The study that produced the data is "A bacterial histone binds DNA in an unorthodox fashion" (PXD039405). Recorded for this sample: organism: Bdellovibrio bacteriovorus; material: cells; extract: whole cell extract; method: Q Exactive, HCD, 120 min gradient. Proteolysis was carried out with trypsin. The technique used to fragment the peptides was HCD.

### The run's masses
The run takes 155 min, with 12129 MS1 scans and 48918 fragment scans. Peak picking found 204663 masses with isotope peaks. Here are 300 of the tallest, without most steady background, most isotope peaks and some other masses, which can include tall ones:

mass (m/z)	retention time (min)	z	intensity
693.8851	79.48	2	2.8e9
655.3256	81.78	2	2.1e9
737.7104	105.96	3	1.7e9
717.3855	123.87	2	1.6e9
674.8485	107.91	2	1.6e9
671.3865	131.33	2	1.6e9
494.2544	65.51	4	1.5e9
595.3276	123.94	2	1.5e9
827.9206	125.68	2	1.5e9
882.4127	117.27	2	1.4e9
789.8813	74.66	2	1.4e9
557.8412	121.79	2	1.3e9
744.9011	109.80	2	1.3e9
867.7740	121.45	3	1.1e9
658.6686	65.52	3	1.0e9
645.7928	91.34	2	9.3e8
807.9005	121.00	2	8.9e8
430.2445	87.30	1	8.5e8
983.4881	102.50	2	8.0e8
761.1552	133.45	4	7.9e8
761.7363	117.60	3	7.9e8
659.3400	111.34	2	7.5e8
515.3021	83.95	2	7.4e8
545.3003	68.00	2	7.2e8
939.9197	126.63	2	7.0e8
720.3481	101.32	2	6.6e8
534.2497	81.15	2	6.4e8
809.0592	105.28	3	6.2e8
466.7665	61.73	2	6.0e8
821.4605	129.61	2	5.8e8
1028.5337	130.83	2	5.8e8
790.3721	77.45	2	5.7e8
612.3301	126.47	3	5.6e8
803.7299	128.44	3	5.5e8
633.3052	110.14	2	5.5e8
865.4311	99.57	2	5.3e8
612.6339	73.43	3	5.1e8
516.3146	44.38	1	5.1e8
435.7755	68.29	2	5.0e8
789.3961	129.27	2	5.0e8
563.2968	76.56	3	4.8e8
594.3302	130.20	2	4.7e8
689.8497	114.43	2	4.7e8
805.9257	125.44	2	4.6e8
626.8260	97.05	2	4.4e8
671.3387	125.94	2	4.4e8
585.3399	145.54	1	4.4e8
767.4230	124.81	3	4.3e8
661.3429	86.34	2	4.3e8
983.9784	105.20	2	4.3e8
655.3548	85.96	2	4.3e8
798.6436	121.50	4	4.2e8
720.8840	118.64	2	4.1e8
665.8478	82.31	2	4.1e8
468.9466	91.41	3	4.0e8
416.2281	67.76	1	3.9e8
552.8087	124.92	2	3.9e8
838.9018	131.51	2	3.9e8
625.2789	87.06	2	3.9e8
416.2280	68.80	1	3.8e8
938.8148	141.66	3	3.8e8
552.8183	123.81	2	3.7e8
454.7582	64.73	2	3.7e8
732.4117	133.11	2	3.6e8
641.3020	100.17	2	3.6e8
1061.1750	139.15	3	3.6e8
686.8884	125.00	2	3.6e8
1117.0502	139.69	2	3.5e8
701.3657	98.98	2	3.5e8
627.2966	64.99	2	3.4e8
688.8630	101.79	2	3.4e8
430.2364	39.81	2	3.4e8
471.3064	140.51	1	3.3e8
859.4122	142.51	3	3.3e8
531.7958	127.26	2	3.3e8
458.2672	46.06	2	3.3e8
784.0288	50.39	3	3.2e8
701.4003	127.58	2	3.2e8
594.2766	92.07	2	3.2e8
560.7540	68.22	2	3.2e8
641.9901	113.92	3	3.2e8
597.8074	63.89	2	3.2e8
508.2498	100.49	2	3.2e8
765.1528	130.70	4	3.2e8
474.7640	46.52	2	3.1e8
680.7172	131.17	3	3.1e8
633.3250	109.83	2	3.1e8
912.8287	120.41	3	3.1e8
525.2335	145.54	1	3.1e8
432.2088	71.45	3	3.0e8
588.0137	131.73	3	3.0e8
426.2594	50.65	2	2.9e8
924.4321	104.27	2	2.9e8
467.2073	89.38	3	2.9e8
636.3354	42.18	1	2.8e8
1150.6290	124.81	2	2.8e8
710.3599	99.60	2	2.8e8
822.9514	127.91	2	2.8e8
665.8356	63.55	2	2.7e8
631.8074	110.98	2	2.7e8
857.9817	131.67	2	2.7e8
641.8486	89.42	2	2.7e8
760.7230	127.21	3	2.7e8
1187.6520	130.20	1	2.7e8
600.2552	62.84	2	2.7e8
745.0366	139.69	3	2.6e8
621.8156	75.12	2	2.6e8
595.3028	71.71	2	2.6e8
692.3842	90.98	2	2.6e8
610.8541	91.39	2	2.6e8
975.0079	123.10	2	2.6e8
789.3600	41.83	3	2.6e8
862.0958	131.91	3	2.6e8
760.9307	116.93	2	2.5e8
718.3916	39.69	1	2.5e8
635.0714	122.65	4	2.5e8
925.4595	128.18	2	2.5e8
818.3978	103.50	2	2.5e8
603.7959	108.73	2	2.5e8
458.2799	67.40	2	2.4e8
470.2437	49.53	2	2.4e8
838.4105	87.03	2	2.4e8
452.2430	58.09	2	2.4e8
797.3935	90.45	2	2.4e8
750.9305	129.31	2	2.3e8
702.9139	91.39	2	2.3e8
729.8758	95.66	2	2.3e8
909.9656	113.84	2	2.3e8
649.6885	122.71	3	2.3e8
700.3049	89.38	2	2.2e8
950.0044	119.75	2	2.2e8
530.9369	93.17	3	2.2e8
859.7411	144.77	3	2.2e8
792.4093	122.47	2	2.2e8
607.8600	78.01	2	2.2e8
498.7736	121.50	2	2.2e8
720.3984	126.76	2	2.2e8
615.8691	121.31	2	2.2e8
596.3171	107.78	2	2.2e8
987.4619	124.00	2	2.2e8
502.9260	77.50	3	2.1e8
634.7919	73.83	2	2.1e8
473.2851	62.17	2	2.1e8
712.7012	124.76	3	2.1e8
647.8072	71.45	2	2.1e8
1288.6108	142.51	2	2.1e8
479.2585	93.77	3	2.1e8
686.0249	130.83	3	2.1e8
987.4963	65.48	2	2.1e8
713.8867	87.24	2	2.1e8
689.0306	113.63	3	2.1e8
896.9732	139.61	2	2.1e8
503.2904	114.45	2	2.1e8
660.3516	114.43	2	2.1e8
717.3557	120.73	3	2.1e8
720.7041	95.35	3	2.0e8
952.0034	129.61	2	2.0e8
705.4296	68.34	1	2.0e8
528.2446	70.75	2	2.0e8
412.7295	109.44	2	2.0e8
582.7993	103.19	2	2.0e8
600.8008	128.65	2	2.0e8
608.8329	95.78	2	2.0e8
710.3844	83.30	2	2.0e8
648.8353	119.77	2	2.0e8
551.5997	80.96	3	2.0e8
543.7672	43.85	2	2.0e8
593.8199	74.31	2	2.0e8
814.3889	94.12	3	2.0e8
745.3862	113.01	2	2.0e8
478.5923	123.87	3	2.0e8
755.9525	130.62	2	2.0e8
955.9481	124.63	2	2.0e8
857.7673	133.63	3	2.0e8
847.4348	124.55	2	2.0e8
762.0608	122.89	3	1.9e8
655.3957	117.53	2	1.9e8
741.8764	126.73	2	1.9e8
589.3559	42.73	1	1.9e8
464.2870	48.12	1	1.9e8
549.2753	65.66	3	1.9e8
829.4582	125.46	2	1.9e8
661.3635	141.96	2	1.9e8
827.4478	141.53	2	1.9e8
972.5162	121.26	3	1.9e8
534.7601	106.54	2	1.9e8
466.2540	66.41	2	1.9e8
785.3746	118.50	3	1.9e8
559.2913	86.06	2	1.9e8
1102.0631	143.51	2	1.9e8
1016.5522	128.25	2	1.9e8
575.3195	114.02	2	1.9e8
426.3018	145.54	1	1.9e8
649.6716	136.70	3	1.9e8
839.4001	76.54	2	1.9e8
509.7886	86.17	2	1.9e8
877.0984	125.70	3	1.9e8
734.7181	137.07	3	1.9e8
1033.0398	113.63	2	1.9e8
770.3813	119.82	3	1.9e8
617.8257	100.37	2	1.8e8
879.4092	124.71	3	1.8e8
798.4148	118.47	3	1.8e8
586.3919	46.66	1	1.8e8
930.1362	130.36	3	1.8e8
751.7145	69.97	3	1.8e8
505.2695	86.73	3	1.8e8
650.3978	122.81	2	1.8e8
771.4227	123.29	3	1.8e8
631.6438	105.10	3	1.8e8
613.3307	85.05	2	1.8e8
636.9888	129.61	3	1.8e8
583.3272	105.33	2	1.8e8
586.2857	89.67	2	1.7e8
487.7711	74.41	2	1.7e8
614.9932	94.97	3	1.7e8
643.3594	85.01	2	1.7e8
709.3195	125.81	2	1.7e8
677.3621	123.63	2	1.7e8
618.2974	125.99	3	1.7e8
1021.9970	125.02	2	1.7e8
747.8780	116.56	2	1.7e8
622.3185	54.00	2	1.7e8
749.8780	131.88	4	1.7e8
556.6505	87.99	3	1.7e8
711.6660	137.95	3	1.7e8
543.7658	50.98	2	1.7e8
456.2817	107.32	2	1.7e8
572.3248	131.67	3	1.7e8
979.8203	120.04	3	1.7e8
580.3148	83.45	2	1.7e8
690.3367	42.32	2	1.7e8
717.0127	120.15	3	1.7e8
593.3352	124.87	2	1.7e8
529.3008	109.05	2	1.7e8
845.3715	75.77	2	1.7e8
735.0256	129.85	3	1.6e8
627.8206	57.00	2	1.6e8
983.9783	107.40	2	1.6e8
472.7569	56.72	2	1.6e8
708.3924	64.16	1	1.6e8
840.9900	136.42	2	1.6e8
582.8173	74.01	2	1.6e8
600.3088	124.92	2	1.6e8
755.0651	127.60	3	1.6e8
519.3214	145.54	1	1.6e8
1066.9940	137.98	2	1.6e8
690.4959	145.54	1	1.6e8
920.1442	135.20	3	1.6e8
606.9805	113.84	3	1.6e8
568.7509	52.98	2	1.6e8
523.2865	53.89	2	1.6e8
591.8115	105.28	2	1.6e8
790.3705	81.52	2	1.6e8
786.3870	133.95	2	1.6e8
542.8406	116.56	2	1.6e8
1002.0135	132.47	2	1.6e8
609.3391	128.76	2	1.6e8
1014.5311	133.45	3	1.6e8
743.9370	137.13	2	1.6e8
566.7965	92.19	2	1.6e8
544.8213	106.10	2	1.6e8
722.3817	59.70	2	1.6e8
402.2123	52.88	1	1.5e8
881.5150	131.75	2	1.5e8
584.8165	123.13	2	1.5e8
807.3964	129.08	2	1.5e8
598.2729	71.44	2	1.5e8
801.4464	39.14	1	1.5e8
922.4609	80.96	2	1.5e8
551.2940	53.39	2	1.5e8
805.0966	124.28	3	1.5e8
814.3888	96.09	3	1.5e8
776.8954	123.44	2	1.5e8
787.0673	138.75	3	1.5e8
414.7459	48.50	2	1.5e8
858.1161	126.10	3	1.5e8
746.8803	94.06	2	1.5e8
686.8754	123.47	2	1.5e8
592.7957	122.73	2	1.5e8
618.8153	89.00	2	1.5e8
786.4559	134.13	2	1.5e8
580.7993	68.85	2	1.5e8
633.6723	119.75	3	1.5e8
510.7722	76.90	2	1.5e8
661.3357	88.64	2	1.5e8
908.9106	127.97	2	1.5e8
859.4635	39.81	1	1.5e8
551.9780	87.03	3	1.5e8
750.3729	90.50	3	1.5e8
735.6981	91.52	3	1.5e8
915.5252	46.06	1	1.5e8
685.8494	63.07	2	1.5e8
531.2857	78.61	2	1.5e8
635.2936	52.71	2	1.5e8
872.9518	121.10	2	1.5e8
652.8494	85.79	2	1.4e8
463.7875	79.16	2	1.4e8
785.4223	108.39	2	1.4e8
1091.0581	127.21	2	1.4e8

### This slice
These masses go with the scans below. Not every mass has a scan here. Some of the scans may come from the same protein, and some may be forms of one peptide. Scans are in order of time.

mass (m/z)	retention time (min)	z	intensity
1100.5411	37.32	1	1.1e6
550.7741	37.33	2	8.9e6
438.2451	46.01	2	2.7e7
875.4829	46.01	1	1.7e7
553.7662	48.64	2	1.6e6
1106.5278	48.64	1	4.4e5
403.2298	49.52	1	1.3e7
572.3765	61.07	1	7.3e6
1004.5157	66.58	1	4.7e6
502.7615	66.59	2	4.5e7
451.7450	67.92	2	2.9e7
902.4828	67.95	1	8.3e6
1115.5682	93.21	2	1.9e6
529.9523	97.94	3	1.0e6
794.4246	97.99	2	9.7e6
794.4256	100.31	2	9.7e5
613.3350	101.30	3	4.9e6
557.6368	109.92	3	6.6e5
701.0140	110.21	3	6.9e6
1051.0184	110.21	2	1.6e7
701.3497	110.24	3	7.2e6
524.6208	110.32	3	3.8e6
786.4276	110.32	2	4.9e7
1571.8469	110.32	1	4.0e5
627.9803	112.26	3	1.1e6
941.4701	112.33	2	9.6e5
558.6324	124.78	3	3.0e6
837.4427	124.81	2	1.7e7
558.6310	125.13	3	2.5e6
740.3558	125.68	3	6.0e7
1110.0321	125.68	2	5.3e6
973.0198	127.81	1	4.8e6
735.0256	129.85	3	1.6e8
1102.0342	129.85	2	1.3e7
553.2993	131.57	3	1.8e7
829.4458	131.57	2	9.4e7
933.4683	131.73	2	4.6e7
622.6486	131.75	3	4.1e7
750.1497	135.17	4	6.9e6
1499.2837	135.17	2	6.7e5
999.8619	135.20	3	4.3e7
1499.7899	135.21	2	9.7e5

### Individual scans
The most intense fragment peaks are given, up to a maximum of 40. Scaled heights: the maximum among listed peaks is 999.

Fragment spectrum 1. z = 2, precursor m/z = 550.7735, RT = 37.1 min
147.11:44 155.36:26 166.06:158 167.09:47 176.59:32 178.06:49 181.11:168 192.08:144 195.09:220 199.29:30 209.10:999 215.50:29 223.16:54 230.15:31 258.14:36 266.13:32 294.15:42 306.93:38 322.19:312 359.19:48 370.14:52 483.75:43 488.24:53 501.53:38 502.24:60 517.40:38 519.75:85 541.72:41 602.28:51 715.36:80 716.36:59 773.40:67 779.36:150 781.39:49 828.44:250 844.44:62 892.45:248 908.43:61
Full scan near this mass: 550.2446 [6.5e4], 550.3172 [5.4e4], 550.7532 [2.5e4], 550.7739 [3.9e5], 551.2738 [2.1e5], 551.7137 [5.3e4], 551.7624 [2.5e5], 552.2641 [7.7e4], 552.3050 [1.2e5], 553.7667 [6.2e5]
Assignments:
mz,ion
147.11,y1
181.11,a2
209.10,b2
258.14,y2-H2O
322.19,b3
359.19,y3-CH4SO
488.24,y4-CH4SO
602.28,y5-CH4SO
715.36,y6-CH4SO
779.36,y6
892.45,y7
Assignment: AHILNEM[+15.9949]EK
Probability correct: 90%

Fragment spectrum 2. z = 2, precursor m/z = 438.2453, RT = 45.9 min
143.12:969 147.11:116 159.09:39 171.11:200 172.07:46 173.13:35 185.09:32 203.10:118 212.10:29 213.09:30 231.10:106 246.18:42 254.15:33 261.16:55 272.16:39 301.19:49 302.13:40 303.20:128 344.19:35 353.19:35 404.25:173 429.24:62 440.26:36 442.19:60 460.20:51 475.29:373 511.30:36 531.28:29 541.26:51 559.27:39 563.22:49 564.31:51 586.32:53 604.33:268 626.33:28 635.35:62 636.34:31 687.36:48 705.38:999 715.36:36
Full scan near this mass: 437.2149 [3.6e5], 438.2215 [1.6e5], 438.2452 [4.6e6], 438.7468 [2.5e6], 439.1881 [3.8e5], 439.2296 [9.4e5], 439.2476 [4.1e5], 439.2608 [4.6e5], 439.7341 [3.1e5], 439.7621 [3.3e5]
Assignments:
mz,ion
143.12,a2
147.11,y1
171.11,b2
203.10,internal TE-CO
213.09,internal TE-H2O
231.10,internal TE
246.18,y2
254.15,b3-H2O
272.16,b3
302.13,internal TEA
303.20,y3
344.19,y7-H2O++
353.19,y7++
404.25,y4
429.24,precursor-H2O++
475.29,y5
586.32,y6-H2O
604.33,y6
687.36,y7-H2O
705.38,y7
Assignment: GITEATGVK
Probability correct: 99%

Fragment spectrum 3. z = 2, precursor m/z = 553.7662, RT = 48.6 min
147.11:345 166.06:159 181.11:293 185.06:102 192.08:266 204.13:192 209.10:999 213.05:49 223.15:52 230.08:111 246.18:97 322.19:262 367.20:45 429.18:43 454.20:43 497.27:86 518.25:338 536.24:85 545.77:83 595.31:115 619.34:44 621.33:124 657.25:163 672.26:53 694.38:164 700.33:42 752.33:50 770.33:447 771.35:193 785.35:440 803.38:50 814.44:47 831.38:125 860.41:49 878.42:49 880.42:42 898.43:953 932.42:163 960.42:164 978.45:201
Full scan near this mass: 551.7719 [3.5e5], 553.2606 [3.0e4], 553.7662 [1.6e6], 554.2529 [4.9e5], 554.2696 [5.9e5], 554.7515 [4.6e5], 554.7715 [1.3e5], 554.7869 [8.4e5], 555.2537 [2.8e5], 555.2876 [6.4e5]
Compared with scan 1, the neutral mass is about 5.99 Da heavier. Recurring here: that scan's b2, b3 and y1. Shifted by that mass: scan 1's y6 to 785.35, y7 to 898.43.
Assignments:
mz,ion
147.11,y1
181.11,a2
209.10,b2
322.19,b3
518.25,y8++
672.26,y5
700.33,b6
785.35,y6
831.38,b7
880.42,y7-H2O
898.43,y7
932.42,a8
960.42,b8
Assignment: AHILNEMEK with a sodium ion in place of a proton (+21.982 Da); the site is not settled
Probability correct: 90%

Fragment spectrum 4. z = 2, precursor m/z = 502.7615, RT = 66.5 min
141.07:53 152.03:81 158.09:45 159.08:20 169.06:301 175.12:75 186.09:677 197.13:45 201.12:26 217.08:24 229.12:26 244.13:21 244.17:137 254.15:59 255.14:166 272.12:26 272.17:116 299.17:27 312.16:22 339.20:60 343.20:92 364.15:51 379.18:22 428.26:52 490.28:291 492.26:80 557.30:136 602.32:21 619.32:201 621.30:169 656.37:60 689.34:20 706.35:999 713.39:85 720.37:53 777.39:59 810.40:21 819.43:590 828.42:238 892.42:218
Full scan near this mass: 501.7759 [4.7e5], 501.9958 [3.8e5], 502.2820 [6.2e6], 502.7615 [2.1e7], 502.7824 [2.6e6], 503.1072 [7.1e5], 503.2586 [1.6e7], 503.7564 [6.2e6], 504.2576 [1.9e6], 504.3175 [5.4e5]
Assignments:
mz,ion
158.09,a2
169.06,b2-NH3
175.12,y1
186.09,b2
201.12,internal IS
217.08,internal SE
255.14,y2-NH3
272.17,y2
299.17,b3
364.15,internal SEF
490.28,y4
619.32,y5
706.35,y6
819.43,y7
Assignment: GQISEFAPR
Probability correct: 99%

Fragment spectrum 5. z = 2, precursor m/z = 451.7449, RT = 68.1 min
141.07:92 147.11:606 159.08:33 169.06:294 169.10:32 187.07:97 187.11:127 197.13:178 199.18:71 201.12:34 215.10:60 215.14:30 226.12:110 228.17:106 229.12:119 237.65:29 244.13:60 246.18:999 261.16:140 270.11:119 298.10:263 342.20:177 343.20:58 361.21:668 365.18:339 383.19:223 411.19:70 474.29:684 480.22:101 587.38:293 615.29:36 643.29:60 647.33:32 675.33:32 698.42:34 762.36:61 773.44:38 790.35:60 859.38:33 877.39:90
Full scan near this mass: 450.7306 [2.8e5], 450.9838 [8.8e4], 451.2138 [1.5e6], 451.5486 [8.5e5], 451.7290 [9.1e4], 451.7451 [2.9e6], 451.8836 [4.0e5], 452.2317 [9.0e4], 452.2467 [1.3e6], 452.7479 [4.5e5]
Assignments:
mz,ion
147.11,y1
159.08,a2
169.06,b2-H2O
187.07,b2
187.11,internal DV-CO
201.12,internal ID-CO
215.10,internal DV
228.17,y2-H2O
229.12,internal ID
237.65,y4++
246.18,y2
298.10,b3-H2O
342.20,internal IID
343.20,y3-H2O
361.21,y3
411.19,b4-H2O
474.29,y4
587.38,y5
698.42,y6-H2O
773.44,y7
Assignment: EGEIIDVK
Probability correct: 99%

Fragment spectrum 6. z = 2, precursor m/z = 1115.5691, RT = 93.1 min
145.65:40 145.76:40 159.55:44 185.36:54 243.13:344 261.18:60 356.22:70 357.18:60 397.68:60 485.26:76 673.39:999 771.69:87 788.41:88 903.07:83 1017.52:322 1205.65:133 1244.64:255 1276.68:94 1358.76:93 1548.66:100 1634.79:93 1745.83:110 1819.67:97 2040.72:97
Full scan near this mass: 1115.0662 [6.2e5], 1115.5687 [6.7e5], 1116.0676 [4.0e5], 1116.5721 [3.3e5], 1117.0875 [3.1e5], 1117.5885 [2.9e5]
Assignments:
mz,ion
243.13,b2
356.22,b3
357.18,internal IQD
673.39,y6
788.41,y7
1017.52,y10
1244.64,y12
Assignment: IEIQDDGTINIASADPEATKK isolated at M+1
Probability correct: 90%

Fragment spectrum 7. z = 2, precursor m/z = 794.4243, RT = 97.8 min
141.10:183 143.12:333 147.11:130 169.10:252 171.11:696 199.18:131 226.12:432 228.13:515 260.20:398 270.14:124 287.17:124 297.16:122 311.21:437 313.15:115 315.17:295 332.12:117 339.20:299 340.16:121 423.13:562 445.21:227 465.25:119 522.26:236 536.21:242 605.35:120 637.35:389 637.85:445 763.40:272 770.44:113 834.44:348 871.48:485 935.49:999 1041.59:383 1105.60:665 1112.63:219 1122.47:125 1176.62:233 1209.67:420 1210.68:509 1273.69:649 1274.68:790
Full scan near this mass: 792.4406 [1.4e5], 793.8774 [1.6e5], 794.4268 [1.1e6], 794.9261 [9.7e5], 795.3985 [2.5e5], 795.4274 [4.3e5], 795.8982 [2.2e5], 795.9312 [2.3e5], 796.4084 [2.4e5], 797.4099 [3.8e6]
Assignments:
mz,ion
141.10,internal PA-CO
143.12,a2
147.11,y1
169.10,internal PA
171.11,b2
226.12,internal PAG
228.13,b3
260.20,y2
287.17,a4
297.16,b4-H2O
313.15,internal AGSP
315.17,b4
339.20,internal PAGI
465.25,b6-H2O
522.26,y4
605.35,y12-CH4SO++
637.35,y12++
637.85,y12++ 13C
763.40,y6
770.44,y7-CH4SO
834.44,y7
871.48,y8-CH4SO
935.49,y8
1041.59,y10-CH4SO
1105.60,y10
1112.63,y11-CH4SO
1176.62,y11
1273.69,y12
1274.68,y12 13C
Assignment: VAGSPAGITALQM[+15.9949]DIK
Probability correct: 99%

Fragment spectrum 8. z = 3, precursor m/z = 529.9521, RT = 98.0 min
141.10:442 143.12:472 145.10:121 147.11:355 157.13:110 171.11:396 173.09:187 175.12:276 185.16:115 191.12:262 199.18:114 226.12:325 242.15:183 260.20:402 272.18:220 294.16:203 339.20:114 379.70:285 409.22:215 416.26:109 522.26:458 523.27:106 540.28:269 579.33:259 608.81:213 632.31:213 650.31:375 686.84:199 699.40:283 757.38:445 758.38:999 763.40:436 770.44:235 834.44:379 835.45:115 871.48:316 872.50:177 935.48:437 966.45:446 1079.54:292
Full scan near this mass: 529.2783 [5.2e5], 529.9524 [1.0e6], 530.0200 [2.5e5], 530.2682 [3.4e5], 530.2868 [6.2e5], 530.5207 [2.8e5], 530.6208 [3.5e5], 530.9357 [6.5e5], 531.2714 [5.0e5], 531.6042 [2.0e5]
Same neutral mass as scan 7, in a different charge state and at about the same time. Shared peaks include that scan's b2, y1, y2, y4, y6, y7 and y8.
Assignments:
mz,ion
143.12,a2
147.11,y1
171.11,b2
226.12,internal PAG
242.15,internal AGI
260.20,y2
339.20,internal PAGI
522.26,y4
540.28,b7
632.31,y5-H2O
650.31,y5
699.40,y6-CH4SO
763.40,y6
834.44,y7
871.48,y8-CH4SO
935.48,y8
Assignment: VAGSPAGITALQM[+15.9949]DIK
Probability correct: 99%
Probable second peptide in the scan: AFGVHIEEEGLAYR, charge 3, m/z 530.94; its peaks: y1 175.12, y3 409.22, y5 579.33, y8 966.45, y9 1079.54

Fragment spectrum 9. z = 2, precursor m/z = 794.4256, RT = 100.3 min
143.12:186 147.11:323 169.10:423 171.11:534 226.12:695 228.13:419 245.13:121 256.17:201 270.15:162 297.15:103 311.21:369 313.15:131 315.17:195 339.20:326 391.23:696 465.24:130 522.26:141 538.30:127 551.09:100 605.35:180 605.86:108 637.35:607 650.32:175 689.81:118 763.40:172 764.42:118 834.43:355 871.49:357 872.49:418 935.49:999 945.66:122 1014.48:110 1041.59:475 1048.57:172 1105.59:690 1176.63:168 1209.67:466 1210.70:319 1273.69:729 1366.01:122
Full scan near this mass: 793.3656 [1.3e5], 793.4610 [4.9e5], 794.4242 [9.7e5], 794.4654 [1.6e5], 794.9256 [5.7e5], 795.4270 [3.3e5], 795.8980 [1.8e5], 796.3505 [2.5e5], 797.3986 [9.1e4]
Same neutral mass as scan 8, at another charge, but 2 min later. Shared peaks include scan 8's b2, y1, y4, y5, y6, y7 and y8.
Assignments:
mz,ion
143.12,a2
147.11,y1
169.10,internal PA
171.11,b2
226.12,internal PAG
228.13,b3
297.15,b4-H2O
313.15,internal AGSP
315.17,b4
339.20,internal PAGI
465.24,b6-H2O
522.26,y4
605.35,y12-CH4SO++
637.35,y12++
650.32,y5
763.40,y6
834.43,y7
871.49,y8-CH4SO
935.49,y8
1041.59,y10-CH4SO
1048.57,y9
1105.59,y10
1176.63,y11
1209.67,y12-CH4SO
1273.69,y12
Assignment: VAGSPAGITALQM[+15.9949]DIK
Probability correct: 99%

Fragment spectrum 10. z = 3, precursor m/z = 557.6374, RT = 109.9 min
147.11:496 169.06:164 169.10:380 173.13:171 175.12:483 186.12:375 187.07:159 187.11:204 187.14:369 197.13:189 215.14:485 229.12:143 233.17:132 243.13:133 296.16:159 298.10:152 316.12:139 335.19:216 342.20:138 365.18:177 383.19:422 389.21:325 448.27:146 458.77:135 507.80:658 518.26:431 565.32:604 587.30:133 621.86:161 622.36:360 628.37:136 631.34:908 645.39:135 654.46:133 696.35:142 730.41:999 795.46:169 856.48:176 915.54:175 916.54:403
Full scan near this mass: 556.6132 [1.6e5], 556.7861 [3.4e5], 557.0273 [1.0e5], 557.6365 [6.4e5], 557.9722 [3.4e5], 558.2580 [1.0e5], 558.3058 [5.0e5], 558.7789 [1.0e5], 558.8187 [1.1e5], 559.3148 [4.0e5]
Compared with scan 5, the neutral mass is about 768.42 Da heavier. The peaks in common include scan 5's b2. Shifted by that mass, divided by the ion's charge: scan 5's y1 to 915.54 (y7 here), y4++ to 621.86 (y10++ here).
Assignments:
mz,ion
169.06,b2-H2O
175.12,y1
187.07,b2
215.14,internal EI-CO
229.12,internal ID
243.13,internal EI
298.10,b3-H2O
316.12,b3
342.20,internal IID
389.21,y3
507.80,y8++
518.26,y4
565.32,y9++
621.86,y10++
631.34,y5
730.41,y6
915.54,y7
Assignment: EGEIIDVK[+57.0215]VLEVDR
Probability correct: 90%

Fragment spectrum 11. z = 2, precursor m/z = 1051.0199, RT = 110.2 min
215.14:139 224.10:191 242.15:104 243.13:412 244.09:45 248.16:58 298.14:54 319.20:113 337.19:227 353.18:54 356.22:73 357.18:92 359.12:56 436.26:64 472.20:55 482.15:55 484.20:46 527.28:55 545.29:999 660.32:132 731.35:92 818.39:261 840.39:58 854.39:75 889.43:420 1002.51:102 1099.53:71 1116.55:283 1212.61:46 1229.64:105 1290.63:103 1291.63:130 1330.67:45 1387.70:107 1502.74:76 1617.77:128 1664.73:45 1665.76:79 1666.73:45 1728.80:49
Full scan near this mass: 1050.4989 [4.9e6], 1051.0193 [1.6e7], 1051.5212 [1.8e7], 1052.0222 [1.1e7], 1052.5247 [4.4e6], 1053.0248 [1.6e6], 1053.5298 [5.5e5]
Assignments:
mz,ion
215.14,a2
242.15,internal IQ
243.13,b2
244.09,internal QD
248.16,y2
298.14,internal PEA
319.20,y3
356.22,b3
357.18,internal IQD
359.12,internal QDD
472.20,internal IQDD
527.28,y5-H2O
545.29,y5
660.32,y6
731.35,y7
818.39,y8
854.39,b8-H2O
889.43,y9
1002.51,y10
1099.53,b10
1116.55,y11
1212.61,b11
1229.64,y12
1387.70,y14
1502.74,y15
1617.77,y16
1728.80,y17-NH3
Assignment: IEIQDDGTINIASADPEATK
Probability correct: 99%

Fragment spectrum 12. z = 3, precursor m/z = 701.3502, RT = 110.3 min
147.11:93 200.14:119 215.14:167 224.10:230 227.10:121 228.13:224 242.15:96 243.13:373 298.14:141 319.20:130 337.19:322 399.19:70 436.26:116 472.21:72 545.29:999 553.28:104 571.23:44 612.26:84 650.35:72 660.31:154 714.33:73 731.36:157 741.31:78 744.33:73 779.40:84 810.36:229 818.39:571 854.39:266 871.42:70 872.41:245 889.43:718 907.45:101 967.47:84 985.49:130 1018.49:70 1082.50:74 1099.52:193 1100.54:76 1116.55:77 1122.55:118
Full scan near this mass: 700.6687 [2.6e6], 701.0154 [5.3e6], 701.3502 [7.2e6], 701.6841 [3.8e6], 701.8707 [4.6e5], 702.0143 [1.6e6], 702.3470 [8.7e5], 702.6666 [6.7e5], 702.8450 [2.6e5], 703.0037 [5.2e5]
Assignments:
mz,ion
147.11,y1
200.14,internal IN-CO
215.14,a2
227.10,internal PE
228.13,internal IN
242.15,internal IQ
243.13,b2
298.14,internal PEA
319.20,y3
399.19,internal PEAT
545.29,y5
660.31,y6
714.33,b6
731.36,y7
818.39,y8
854.39,b8-H2O
871.42,y9-H2O
872.41,b8
889.43,y9
967.47,b9-H2O
985.49,b9
1082.50,b10-NH3
1099.52,b10
1116.55,y11
Assignment: IEIQDDGTINIASADPEATK isolated at M+1
Probability correct: 99%

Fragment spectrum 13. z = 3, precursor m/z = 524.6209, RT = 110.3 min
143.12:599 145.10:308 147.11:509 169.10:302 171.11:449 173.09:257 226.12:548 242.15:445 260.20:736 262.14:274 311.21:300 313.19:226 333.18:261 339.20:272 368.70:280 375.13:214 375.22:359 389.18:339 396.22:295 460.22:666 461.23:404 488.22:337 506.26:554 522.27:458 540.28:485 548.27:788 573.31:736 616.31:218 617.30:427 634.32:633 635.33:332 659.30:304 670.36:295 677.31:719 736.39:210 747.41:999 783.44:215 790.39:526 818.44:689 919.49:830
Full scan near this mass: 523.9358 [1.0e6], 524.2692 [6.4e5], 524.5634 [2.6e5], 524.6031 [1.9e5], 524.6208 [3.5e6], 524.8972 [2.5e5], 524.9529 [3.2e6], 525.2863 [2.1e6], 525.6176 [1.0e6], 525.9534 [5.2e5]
Compared with scan 7, the neutral mass is about 15.99 Da lighter. Shared peaks include that scan's b2, y1 and y2. Moved by the same mass: scan 7's y4 to 506.26, y6 to 747.41, y7 to 818.44, y8 to 919.49.
Assignments:
mz,ion
143.12,a2
145.10,internal TA-CO
147.11,y1
169.10,internal PA
171.11,b2
173.09,internal TA
226.12,internal PAG
242.15,internal LQ
260.20,y2
313.19,internal ALQ
339.20,internal PAGI
375.13,internal QMD
375.22,y3
488.22,internal LQMD
506.26,y4
522.27,b7-H2O
540.28,b7
616.31,y5-H2O
617.30,y5-NH3
634.32,y5
736.39,b9-H2O
747.41,y6
818.44,y7
919.49,y8
Assignment: VAGSPAGITALQMDIK
Probability correct: 99%

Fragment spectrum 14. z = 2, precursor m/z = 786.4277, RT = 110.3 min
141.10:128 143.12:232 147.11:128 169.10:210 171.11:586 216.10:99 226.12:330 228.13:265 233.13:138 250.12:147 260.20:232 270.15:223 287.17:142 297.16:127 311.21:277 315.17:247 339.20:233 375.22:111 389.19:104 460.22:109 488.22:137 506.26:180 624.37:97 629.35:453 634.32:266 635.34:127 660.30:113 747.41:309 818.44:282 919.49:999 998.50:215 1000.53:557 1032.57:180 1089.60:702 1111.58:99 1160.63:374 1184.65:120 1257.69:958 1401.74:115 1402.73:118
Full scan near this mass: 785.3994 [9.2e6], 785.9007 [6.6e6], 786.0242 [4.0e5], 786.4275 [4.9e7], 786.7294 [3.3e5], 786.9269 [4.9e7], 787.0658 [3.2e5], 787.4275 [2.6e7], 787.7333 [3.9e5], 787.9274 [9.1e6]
The same neutral mass as scan 13, in a different charge state and at about the same time. Recurring here: scan 13's y1, y2, y3, y4, y5, y6, y7 and y8.
Assignments:
mz,ion
141.10,internal PA-CO
143.12,a2
147.11,y1
169.10,internal PA
171.11,b2
216.10,internal AGS
226.12,internal PAG
228.13,b3
260.20,y2
287.17,a4
297.16,b4-H2O
315.17,b4
339.20,internal PAGI
375.22,y3
488.22,internal LQMD
506.26,y4
629.35,y12++
634.32,y5
747.41,y6
818.44,y7
919.49,y8
1032.57,y9
1089.60,y10
1160.63,y11
1257.69,y12
1401.74,y14
Assignment: VAGSPAGITALQMDIK
Probability correct: 99%

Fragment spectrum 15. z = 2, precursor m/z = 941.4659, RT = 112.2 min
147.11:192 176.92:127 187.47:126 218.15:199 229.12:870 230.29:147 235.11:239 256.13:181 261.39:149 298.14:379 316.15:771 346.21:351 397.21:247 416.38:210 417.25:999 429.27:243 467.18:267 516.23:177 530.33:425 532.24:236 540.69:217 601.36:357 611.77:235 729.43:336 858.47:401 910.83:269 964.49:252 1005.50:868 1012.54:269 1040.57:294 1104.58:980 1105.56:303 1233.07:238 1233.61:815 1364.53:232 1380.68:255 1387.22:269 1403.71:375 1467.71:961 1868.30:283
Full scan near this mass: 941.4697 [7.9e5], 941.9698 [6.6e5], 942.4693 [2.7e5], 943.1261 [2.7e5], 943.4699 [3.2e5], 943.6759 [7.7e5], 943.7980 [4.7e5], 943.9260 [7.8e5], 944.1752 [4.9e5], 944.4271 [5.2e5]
Assignments:
mz,ion
147.11,y1
218.15,y2
229.12,b2
235.11,internal SF
298.14,b3-H2O
316.15,b3
346.21,y3
397.21,b4-H2O
417.25,y4
530.33,y5
601.36,y6
729.43,y7
858.47,y8
1005.50,y9
1040.57,y10-CH4SO
1104.58,y10
1233.61,y11
1380.68,y12
1467.71,y13
Assignment: IDSVSFEVM[+15.9949]EQALAQAK
Probability correct: 99%

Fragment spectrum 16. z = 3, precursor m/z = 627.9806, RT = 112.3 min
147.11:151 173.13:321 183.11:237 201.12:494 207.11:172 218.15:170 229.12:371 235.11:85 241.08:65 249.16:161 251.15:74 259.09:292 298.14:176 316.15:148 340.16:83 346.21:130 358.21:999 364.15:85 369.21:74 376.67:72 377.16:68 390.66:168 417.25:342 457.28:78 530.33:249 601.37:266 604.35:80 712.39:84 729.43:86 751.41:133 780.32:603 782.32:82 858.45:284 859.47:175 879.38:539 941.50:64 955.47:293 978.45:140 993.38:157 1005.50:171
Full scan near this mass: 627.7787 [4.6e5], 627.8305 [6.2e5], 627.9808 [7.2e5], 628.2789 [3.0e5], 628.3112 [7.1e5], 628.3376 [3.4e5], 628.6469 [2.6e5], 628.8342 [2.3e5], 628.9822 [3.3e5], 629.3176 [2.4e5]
The same neutral mass as scan 15, in a different charge state and at about the same time. The peaks in common include scan 15's y1, y2, y3, y4, y5, y6, y7 and y9.
Assignments:
mz,ion
147.11,y1
201.12,a2
218.15,y2
229.12,b2
298.14,b3-H2O
316.15,b3
346.21,y3
364.15,internal SFE
417.25,y4
530.33,y5
601.37,y6
729.43,y7
941.50,y9-CH4SO
1005.50,y9
Assignment: IDSVSFEVM[+15.9949]EQALAQAK
Probability correct: 99%

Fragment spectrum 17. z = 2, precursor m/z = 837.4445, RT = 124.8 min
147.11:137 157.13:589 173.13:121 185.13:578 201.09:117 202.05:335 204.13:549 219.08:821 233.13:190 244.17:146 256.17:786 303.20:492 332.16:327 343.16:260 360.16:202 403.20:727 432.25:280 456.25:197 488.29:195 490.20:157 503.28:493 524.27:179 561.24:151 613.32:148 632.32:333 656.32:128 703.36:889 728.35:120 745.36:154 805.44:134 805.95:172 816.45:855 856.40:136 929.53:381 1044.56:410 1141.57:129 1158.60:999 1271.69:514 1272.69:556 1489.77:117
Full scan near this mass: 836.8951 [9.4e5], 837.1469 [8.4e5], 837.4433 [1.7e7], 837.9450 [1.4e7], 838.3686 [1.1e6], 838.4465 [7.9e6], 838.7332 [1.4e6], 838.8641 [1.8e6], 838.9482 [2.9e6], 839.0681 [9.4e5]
Assignments:
mz,ion
147.11,y1
157.13,a2
185.13,b2
201.09,internal AE
204.13,y2
219.08,internal AM[+15.9949]
256.17,b3
303.20,y3
332.16,internal IAM[+15.9949]
343.16,internal IND
403.20,b4
432.25,y4
456.25,internal INDI
490.20,internal M[+15.9949]IND
503.28,y5
632.32,y6
703.36,y7
745.36,b7
805.44,precursor-CH4SO++
805.95,precursor-CH4SO++ 13C
816.45,y8
929.53,y9
1044.56,y10
1141.57,y11-NH3
1158.60,y11
1271.69,y12
1272.69,y12 13C
1489.77,y14
Assignment: AIAM[+15.9949]INDIIAEAEVGK
Probability correct: 99%

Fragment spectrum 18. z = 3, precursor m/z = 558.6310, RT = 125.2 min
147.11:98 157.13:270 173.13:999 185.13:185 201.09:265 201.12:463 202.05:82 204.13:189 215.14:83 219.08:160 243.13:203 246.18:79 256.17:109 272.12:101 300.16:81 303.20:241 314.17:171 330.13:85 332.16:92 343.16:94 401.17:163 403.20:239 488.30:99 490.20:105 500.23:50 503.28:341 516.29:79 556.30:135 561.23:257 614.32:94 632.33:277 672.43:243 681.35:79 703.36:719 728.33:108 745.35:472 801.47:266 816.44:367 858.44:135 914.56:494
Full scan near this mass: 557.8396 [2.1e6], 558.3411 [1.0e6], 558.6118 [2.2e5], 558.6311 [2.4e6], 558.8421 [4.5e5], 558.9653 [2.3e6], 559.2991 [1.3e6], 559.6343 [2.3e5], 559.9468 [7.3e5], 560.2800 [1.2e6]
Same neutral mass as scan 17, in a different charge state and at about the same time. Recurring here: that scan's b7, y1, y2, y3, y5, y6, y7 and y8.
Assignments:
mz,ion
147.11,y1
157.13,a2
185.13,b2
201.09,internal AE
204.13,y2
219.08,internal AM[+15.9949]
256.17,b3
272.12,internal AEA
300.16,internal AEV
303.20,y3
314.17,internal IAE
330.13,internal EAE
332.16,internal IAM[+15.9949]
343.16,internal IND
401.17,internal AEAE
403.20,b4
490.20,internal M[+15.9949]IND
503.28,y5
516.29,b5
614.32,y6-H2O
632.33,y6
681.35,b7-CH4SO
703.36,y7
728.33,b7-NH3
745.35,b7
816.44,y8
858.44,b8
Assignment: AIAM[+15.9949]INDIIAEAEVGK
Probability correct: 99%

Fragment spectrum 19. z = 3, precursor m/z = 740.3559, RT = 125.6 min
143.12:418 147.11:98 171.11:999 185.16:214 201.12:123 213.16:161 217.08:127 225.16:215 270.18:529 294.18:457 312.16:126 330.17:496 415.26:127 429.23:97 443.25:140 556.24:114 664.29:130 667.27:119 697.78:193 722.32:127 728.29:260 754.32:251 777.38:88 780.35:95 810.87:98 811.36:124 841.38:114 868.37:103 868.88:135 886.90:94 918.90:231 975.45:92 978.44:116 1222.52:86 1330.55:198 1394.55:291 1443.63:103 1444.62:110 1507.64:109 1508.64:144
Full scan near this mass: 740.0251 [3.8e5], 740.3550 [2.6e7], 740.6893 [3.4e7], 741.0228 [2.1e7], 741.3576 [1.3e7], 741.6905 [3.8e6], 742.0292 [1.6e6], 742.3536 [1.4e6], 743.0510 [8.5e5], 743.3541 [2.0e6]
Assignments:
mz,ion
143.12,a2
147.11,y1
171.11,b2
185.16,internal VL-CO
213.16,internal VL
217.08,internal TD
270.18,b3
294.18,y2
312.16,internal LTD-H2O
330.17,internal LTD
429.23,internal VLTD
443.25,internal LTDI
556.24,y4
664.29,y6-CH4SO
697.78,y12++
722.32,y13-CH4SO++
728.29,y6
754.32,y13++
810.87,y14++
811.36,y14++ 13C
841.38,y7
868.37,y15++
868.88,y15++ 13C
886.90,y16-CH4SO++
918.90,y16++
975.45,y17++
978.44,y8
1330.55,y12-CH4SO
1394.55,y12
1443.63,y13-CH4SO
1507.64,y13
1508.64,y13 13C
Assignment: VAVLTDILGDEDHLGDM[+15.9949]DFK
Probability correct: 99%

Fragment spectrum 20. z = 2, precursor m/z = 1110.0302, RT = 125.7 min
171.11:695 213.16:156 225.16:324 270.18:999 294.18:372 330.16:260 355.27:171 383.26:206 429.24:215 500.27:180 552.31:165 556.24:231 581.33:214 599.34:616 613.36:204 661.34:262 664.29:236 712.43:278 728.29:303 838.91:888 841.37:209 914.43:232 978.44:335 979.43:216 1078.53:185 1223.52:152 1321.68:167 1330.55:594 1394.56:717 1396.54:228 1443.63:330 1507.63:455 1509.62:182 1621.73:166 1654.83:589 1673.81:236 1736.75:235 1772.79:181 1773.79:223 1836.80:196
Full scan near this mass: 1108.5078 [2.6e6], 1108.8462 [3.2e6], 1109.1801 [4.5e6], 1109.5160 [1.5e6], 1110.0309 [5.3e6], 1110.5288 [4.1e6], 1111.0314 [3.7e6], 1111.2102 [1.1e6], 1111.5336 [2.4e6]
Same neutral mass as scan 19, in a different charge state and at about the same time. Shared peaks include scan 19's b3, y2, y4, y6, y7, y8, y12 and y13.
Assignments:
mz,ion
171.11,b2
213.16,internal VL
270.18,b3
294.18,y2
330.16,internal LTD
355.27,a4
383.26,b4
429.24,internal VLTD
556.24,y4
581.33,b6-H2O
599.34,b6
664.29,y6-CH4SO
712.43,b7
728.29,y6
841.37,y7
914.43,y8-CH4SO
978.44,y8
1330.55,y12-CH4SO
1394.56,y12
1507.63,y13
1772.79,y16-CH4SO
1773.79,y16-CH4SO 13C
1836.80,y16
Assignment: VAVLTDILGDEDHLGDM[+15.9949]DFK
Probability correct: 99%

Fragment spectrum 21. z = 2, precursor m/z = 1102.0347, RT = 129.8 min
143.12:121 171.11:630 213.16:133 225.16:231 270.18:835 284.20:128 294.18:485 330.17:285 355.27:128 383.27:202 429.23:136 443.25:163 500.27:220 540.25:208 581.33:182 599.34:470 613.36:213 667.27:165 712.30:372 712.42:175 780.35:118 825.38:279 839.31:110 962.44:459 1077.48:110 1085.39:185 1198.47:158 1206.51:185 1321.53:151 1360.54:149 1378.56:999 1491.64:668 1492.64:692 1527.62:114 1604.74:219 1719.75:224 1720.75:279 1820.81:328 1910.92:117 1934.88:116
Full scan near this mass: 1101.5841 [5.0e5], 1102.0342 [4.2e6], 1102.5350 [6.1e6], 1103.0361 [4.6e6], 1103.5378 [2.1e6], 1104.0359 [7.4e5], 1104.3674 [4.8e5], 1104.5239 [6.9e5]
Against scan 20, the neutral mass is about 15.99 Da lighter. Shared peaks include that scan's b2, b3, b4, b6, b7 and y2. Shifted by that mass: that scan's y4 to 540.25, y6 to 712.30, y7 to 825.38, y8 to 962.44, y12 to 1378.56.
Assignments:
mz,ion
143.12,a2
171.11,b2
213.16,internal VL
270.18,b3
284.20,internal AVL
294.18,y2
330.17,internal LTD
355.27,a4
383.27,b4
429.23,internal VLTD
443.25,internal LTDI
540.25,y4
581.33,b6-H2O
599.34,b6
712.30,y6
712.42,b7
825.38,y7
962.44,y8
1206.51,y10
1321.53,y11
1360.54,y12-H2O
1378.56,y12
1491.64,y13
1492.64,y13 13C
1604.74,y14
1719.75,y15
1720.75,y15 13C
1820.81,y16
Assignment: VAVLTDILGDEDHLGDMDFK
Probability correct: 99%

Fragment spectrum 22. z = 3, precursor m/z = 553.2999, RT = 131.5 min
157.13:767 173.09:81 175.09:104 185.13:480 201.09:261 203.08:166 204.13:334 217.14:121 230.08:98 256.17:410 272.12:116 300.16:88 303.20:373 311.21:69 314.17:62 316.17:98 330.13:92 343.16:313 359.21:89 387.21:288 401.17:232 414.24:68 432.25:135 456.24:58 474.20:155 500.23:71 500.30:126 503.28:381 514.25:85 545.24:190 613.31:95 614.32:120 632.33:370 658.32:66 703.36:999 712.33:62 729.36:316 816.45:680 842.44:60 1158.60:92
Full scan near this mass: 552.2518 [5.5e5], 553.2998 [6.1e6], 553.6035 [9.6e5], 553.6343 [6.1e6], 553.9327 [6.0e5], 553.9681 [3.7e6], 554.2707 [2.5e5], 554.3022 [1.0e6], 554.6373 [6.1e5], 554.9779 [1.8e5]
Against scan 18, the neutral mass is about 15.99 Da lighter. Recurring here: scan 18's b2, b3, y2, y3, y5, y6, y7 and y8. Shifted by that mass: that scan's b4 to 387.21, b7 to 729.36, b8 to 842.44.
Assignments:
mz,ion
157.13,a2
173.09,internal AE-CO
175.09,internal AM-CO
185.13,b2
201.09,internal AE
203.08,internal AM
204.13,y2
230.08,internal ND
256.17,b3
272.12,internal AEA
300.16,internal AEV
303.20,y3
316.17,internal IAM
330.13,internal EAE
343.16,internal IND
359.21,a4
387.21,b4
401.17,internal AEAE
432.25,y4
456.24,internal INDI
474.20,internal MIND
503.28,y5
614.32,y6-H2O
632.33,y6
703.36,y7
712.33,b7-NH3
729.36,b7
816.45,y8
842.44,b8
1158.60,y11
Assignment: AIAMINDIIAEAEVGK
Probability correct: 99%

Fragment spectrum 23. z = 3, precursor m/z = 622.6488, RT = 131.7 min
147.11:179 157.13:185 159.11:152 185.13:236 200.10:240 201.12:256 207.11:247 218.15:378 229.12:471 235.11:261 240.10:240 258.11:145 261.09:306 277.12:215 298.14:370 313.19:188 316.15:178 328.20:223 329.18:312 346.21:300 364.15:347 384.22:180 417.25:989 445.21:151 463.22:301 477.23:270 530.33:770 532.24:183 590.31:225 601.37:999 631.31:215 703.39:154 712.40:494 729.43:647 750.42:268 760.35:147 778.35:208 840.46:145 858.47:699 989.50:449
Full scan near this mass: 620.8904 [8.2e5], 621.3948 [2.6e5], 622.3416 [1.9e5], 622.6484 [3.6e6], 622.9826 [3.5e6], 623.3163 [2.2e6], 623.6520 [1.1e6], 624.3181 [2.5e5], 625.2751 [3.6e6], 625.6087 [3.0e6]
Against scan 15, the neutral mass is about 15.99 Da lighter. The peaks in common include scan 15's y1, y2, y3, y4, y5, y6, y7 and y8. Shifted by that mass: scan 15's y9 to 989.50.
Assignments:
mz,ion
147.11,y1
157.13,internal AL-CO
185.13,internal AL
200.10,internal QA
201.12,a2
207.11,internal SF-CO
218.15,y2
229.12,b2
235.11,internal SF
240.10,internal EQ-H2O
258.11,internal EQ
261.09,internal ME
277.12,internal FE
298.14,b3-H2O
313.19,internal QAL
316.15,b3
328.20,y3-H2O
329.18,y3-NH3
346.21,y3
364.15,internal SFE
384.22,internal QALA
417.25,y4
463.22,internal VSFE
530.33,y5
601.37,y6
631.31,b6-H2O
712.40,y7-NH3
729.43,y7
760.35,b7-H2O
778.35,b7
840.46,y8-H2O
858.47,y8
989.50,y9
Assignment: IDSVSFEVMEQALAQAK
Probability correct: 99%

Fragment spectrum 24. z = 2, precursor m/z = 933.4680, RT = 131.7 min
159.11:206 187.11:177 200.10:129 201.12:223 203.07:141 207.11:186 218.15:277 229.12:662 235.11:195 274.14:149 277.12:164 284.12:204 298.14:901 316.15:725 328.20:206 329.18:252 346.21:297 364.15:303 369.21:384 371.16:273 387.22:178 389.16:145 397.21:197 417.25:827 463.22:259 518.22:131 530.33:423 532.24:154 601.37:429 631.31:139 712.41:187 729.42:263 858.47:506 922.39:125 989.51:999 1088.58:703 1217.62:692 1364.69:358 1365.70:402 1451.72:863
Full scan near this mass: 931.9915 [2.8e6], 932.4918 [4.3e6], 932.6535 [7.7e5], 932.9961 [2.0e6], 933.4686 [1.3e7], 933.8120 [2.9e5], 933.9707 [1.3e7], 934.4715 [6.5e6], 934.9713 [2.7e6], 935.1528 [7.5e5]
The same neutral mass as scan 23, in a different charge state and at about the same time. Recurring here: that scan's y2, y3, y4, y5, y6, y7, y8 and y9.
Assignments:
mz,ion
159.11,internal SV-CO
187.11,internal SV
200.10,internal QA
201.12,a2
203.07,internal DS
207.11,internal SF-CO
218.15,y2
229.12,b2
235.11,internal SF
274.14,internal SVS
277.12,internal FE
298.14,b3-H2O
316.15,b3
328.20,y3-H2O
329.18,y3-NH3
346.21,y3
364.15,internal SFE
397.21,b4-H2O
417.25,y4
463.22,internal VSFE
530.33,y5
601.37,y6
631.31,b6-H2O
712.41,y7-NH3
729.42,y7
858.47,y8
989.51,y9
1088.58,y10
1217.62,y11
1364.69,y12
1365.70,y12 13C
1451.72,y13
Assignment: IDSVSFEVMEQALAQAK
Probability correct: 99%

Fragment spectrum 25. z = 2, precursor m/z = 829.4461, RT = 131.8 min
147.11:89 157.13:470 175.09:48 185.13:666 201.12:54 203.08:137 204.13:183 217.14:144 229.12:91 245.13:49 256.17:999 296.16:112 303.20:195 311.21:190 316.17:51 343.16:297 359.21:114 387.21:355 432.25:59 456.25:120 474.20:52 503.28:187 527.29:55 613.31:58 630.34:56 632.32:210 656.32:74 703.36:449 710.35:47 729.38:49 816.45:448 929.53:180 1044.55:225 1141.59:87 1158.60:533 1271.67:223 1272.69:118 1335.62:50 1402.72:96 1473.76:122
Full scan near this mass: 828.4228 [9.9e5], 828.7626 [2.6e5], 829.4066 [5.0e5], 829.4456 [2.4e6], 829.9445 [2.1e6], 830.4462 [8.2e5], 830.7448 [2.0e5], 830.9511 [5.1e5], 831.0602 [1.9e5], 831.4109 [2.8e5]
Same neutral mass as scan 22, in a different charge state and at about the same time. Recurring here: that scan's y2, y3, y4, y5, y6, y7, y8 and y11.
Assignments:
mz,ion
147.11,y1
157.13,a2
175.09,internal AM-CO
185.13,b2
201.12,internal DI-CO
203.08,internal AM
204.13,y2
217.14,internal MI-CO
229.12,internal DI
245.13,internal MI
256.17,b3
303.20,y3
316.17,internal IAM
343.16,internal IND
359.21,a4
387.21,b4
432.25,y4
456.25,internal INDI
474.20,internal MIND
503.28,y5
632.32,y6
703.36,y7
816.45,y8
929.53,y9
1044.55,y10
1158.60,y11
1271.67,y12
1402.72,y13
1473.76,y14
Assignment: AIAMINDIIAEAEVGK
Probability correct: 99%

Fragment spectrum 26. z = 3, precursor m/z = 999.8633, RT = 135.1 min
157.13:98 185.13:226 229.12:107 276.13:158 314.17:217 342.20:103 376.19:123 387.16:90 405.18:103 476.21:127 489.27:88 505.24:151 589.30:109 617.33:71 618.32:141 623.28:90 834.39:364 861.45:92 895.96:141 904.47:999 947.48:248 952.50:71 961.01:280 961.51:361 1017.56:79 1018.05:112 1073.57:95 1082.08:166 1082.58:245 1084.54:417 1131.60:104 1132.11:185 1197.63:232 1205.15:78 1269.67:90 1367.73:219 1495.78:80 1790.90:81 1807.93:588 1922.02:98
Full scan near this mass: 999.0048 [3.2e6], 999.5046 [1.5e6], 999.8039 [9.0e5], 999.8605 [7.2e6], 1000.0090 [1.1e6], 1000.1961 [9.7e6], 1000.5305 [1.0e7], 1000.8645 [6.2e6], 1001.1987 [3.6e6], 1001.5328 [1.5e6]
Assignments:
mz,ion
157.13,a2
185.13,b2
229.12,internal VE
276.13,internal FGA
314.17,b3
342.20,internal VEI
376.19,internal FVE
405.18,internal AEFG
489.27,internal FVEI
505.24,y4
589.30,b6
618.32,y5
834.39,y7
895.96,y16-NH3++
904.47,y16++
947.48,y8
952.50,y17-NH3++
961.01,y17++
961.51,y17++ 13C
1017.56,y18++
1018.05,y18++ 13C
1073.57,b20-H2O++
1082.08,y19++
1082.58,y19++ 13C
1084.54,y9
1131.60,y20++
1132.11,y20++ 13C
1197.63,y10
1205.15,y21++
1269.67,b12-H2O
1367.73,y12
1495.78,y13
1790.90,y16-NH3
1807.93,y16
Assignment: IAEFGAFVEILPNTQGLLHISEISNER
Probability correct: 99%

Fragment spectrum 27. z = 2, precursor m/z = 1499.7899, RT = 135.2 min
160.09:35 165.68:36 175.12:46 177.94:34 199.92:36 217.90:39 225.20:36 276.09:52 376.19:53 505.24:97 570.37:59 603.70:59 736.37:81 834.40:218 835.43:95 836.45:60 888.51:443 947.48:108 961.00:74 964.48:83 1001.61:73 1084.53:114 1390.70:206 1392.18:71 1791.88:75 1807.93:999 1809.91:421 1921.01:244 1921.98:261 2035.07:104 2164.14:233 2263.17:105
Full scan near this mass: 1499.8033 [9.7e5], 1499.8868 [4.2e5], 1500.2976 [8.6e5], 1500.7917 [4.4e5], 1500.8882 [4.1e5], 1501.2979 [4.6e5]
Assignments:
mz,ion
175.12,y1
505.24,y4
736.37,b7
834.40,y7
835.43,b8
947.48,y8
961.00,y17++
964.48,b9
1084.53,y9
1807.93,y16
1921.01,y17
2164.14,b20
Assignment: IAEFGAFVEILPNTQGLLHISEISNER isolated at M+1
Probability correct: 90%

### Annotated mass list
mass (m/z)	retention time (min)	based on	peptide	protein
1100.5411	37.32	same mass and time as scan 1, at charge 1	AHILNEM[+15.9949]EK	pnp
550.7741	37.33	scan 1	AHILNEM[+15.9949]EK	pnp
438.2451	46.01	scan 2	GITEATGVK	pnp
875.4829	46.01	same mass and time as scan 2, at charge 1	GITEATGVK	pnp
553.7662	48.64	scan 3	AHILNEMEK + a sodium ion in place of a proton (+21.982 Da) (site open)	pnp
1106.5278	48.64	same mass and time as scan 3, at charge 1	AHILNEMEK with a sodium ion in place of a proton (+21.982 Da); the site is not settled	pnp
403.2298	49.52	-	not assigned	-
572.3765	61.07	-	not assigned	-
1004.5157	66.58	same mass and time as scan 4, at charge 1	GQISEFAPR	pnp
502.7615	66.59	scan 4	GQISEFAPR	pnp
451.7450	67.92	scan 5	EGEIIDVK	pnp
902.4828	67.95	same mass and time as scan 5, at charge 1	EGEIIDVK	pnp
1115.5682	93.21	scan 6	IEIQDDGTINIASADPEATKK isolated at M+1	pnp
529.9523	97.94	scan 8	VAGSPAGITALQM[+15.9949]DIK	pnp
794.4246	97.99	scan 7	VAGSPAGITALQM[+15.9949]DIK	pnp
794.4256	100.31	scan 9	VAGSPAGITALQM[+15.9949]DIK	pnp
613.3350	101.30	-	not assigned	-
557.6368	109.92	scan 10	EGEIIDVK[+57.0215]VLEVDR	pnp
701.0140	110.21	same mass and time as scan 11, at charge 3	IEIQDDGTINIASADPEATK	pnp
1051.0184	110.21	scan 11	IEIQDDGTINIASADPEATK	pnp
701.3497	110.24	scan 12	IEIQDDGTINIASADPEATK isolated at M+1	pnp
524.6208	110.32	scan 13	VAGSPAGITALQMDIK	pnp
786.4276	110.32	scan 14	VAGSPAGITALQMDIK	pnp
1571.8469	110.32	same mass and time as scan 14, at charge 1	VAGSPAGITALQMDIK	pnp
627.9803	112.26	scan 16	IDSVSFEVM[+15.9949]EQALAQAK	pnp
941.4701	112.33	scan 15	IDSVSFEVM[+15.9949]EQALAQAK	pnp
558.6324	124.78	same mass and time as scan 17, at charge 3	AIAM[+15.9949]INDIIAEAEVGK	pnp
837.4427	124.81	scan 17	AIAM[+15.9949]INDIIAEAEVGK	pnp
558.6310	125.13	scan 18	AIAM[+15.9949]INDIIAEAEVGK	pnp
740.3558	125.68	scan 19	VAVLTDILGDEDHLGDM[+15.9949]DFK	pnp
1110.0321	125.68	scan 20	VAVLTDILGDEDHLGDM[+15.9949]DFK	pnp
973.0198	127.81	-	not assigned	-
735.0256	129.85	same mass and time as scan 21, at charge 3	VAVLTDILGDEDHLGDMDFK	pnp
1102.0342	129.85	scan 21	VAVLTDILGDEDHLGDMDFK	pnp
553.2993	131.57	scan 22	AIAMINDIIAEAEVGK	pnp
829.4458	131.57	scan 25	AIAMINDIIAEAEVGK	pnp
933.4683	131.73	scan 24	IDSVSFEVMEQALAQAK	pnp
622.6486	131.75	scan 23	IDSVSFEVMEQALAQAK	pnp
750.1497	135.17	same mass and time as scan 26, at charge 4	IAEFGAFVEILPNTQGLLHISEISNER	pnp
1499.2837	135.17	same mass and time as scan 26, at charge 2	IAEFGAFVEILPNTQGLLHISEISNER	pnp
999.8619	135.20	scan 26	IAEFGAFVEILPNTQGLLHISEISNER	pnp
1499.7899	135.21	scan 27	IAEFGAFVEILPNTQGLLHISEISNER isolated at M+1	pnp

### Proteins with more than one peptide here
- Scans 1, 2, 3, 4, 5, 6, 7, 8, 9, 10, 11, 12, 13, 14, 15, 16, 17, 18, 19, 20, 21, 22, 23, 24, 25, 26 and 27: 12 peptides of Polyribonucleotide nucleotidyltransferase (pnp, Q6MMS2). These scans cover residues 478-530, 534-542, 549-557, 581-626, 635-661 and 671-684 of its 697 residues.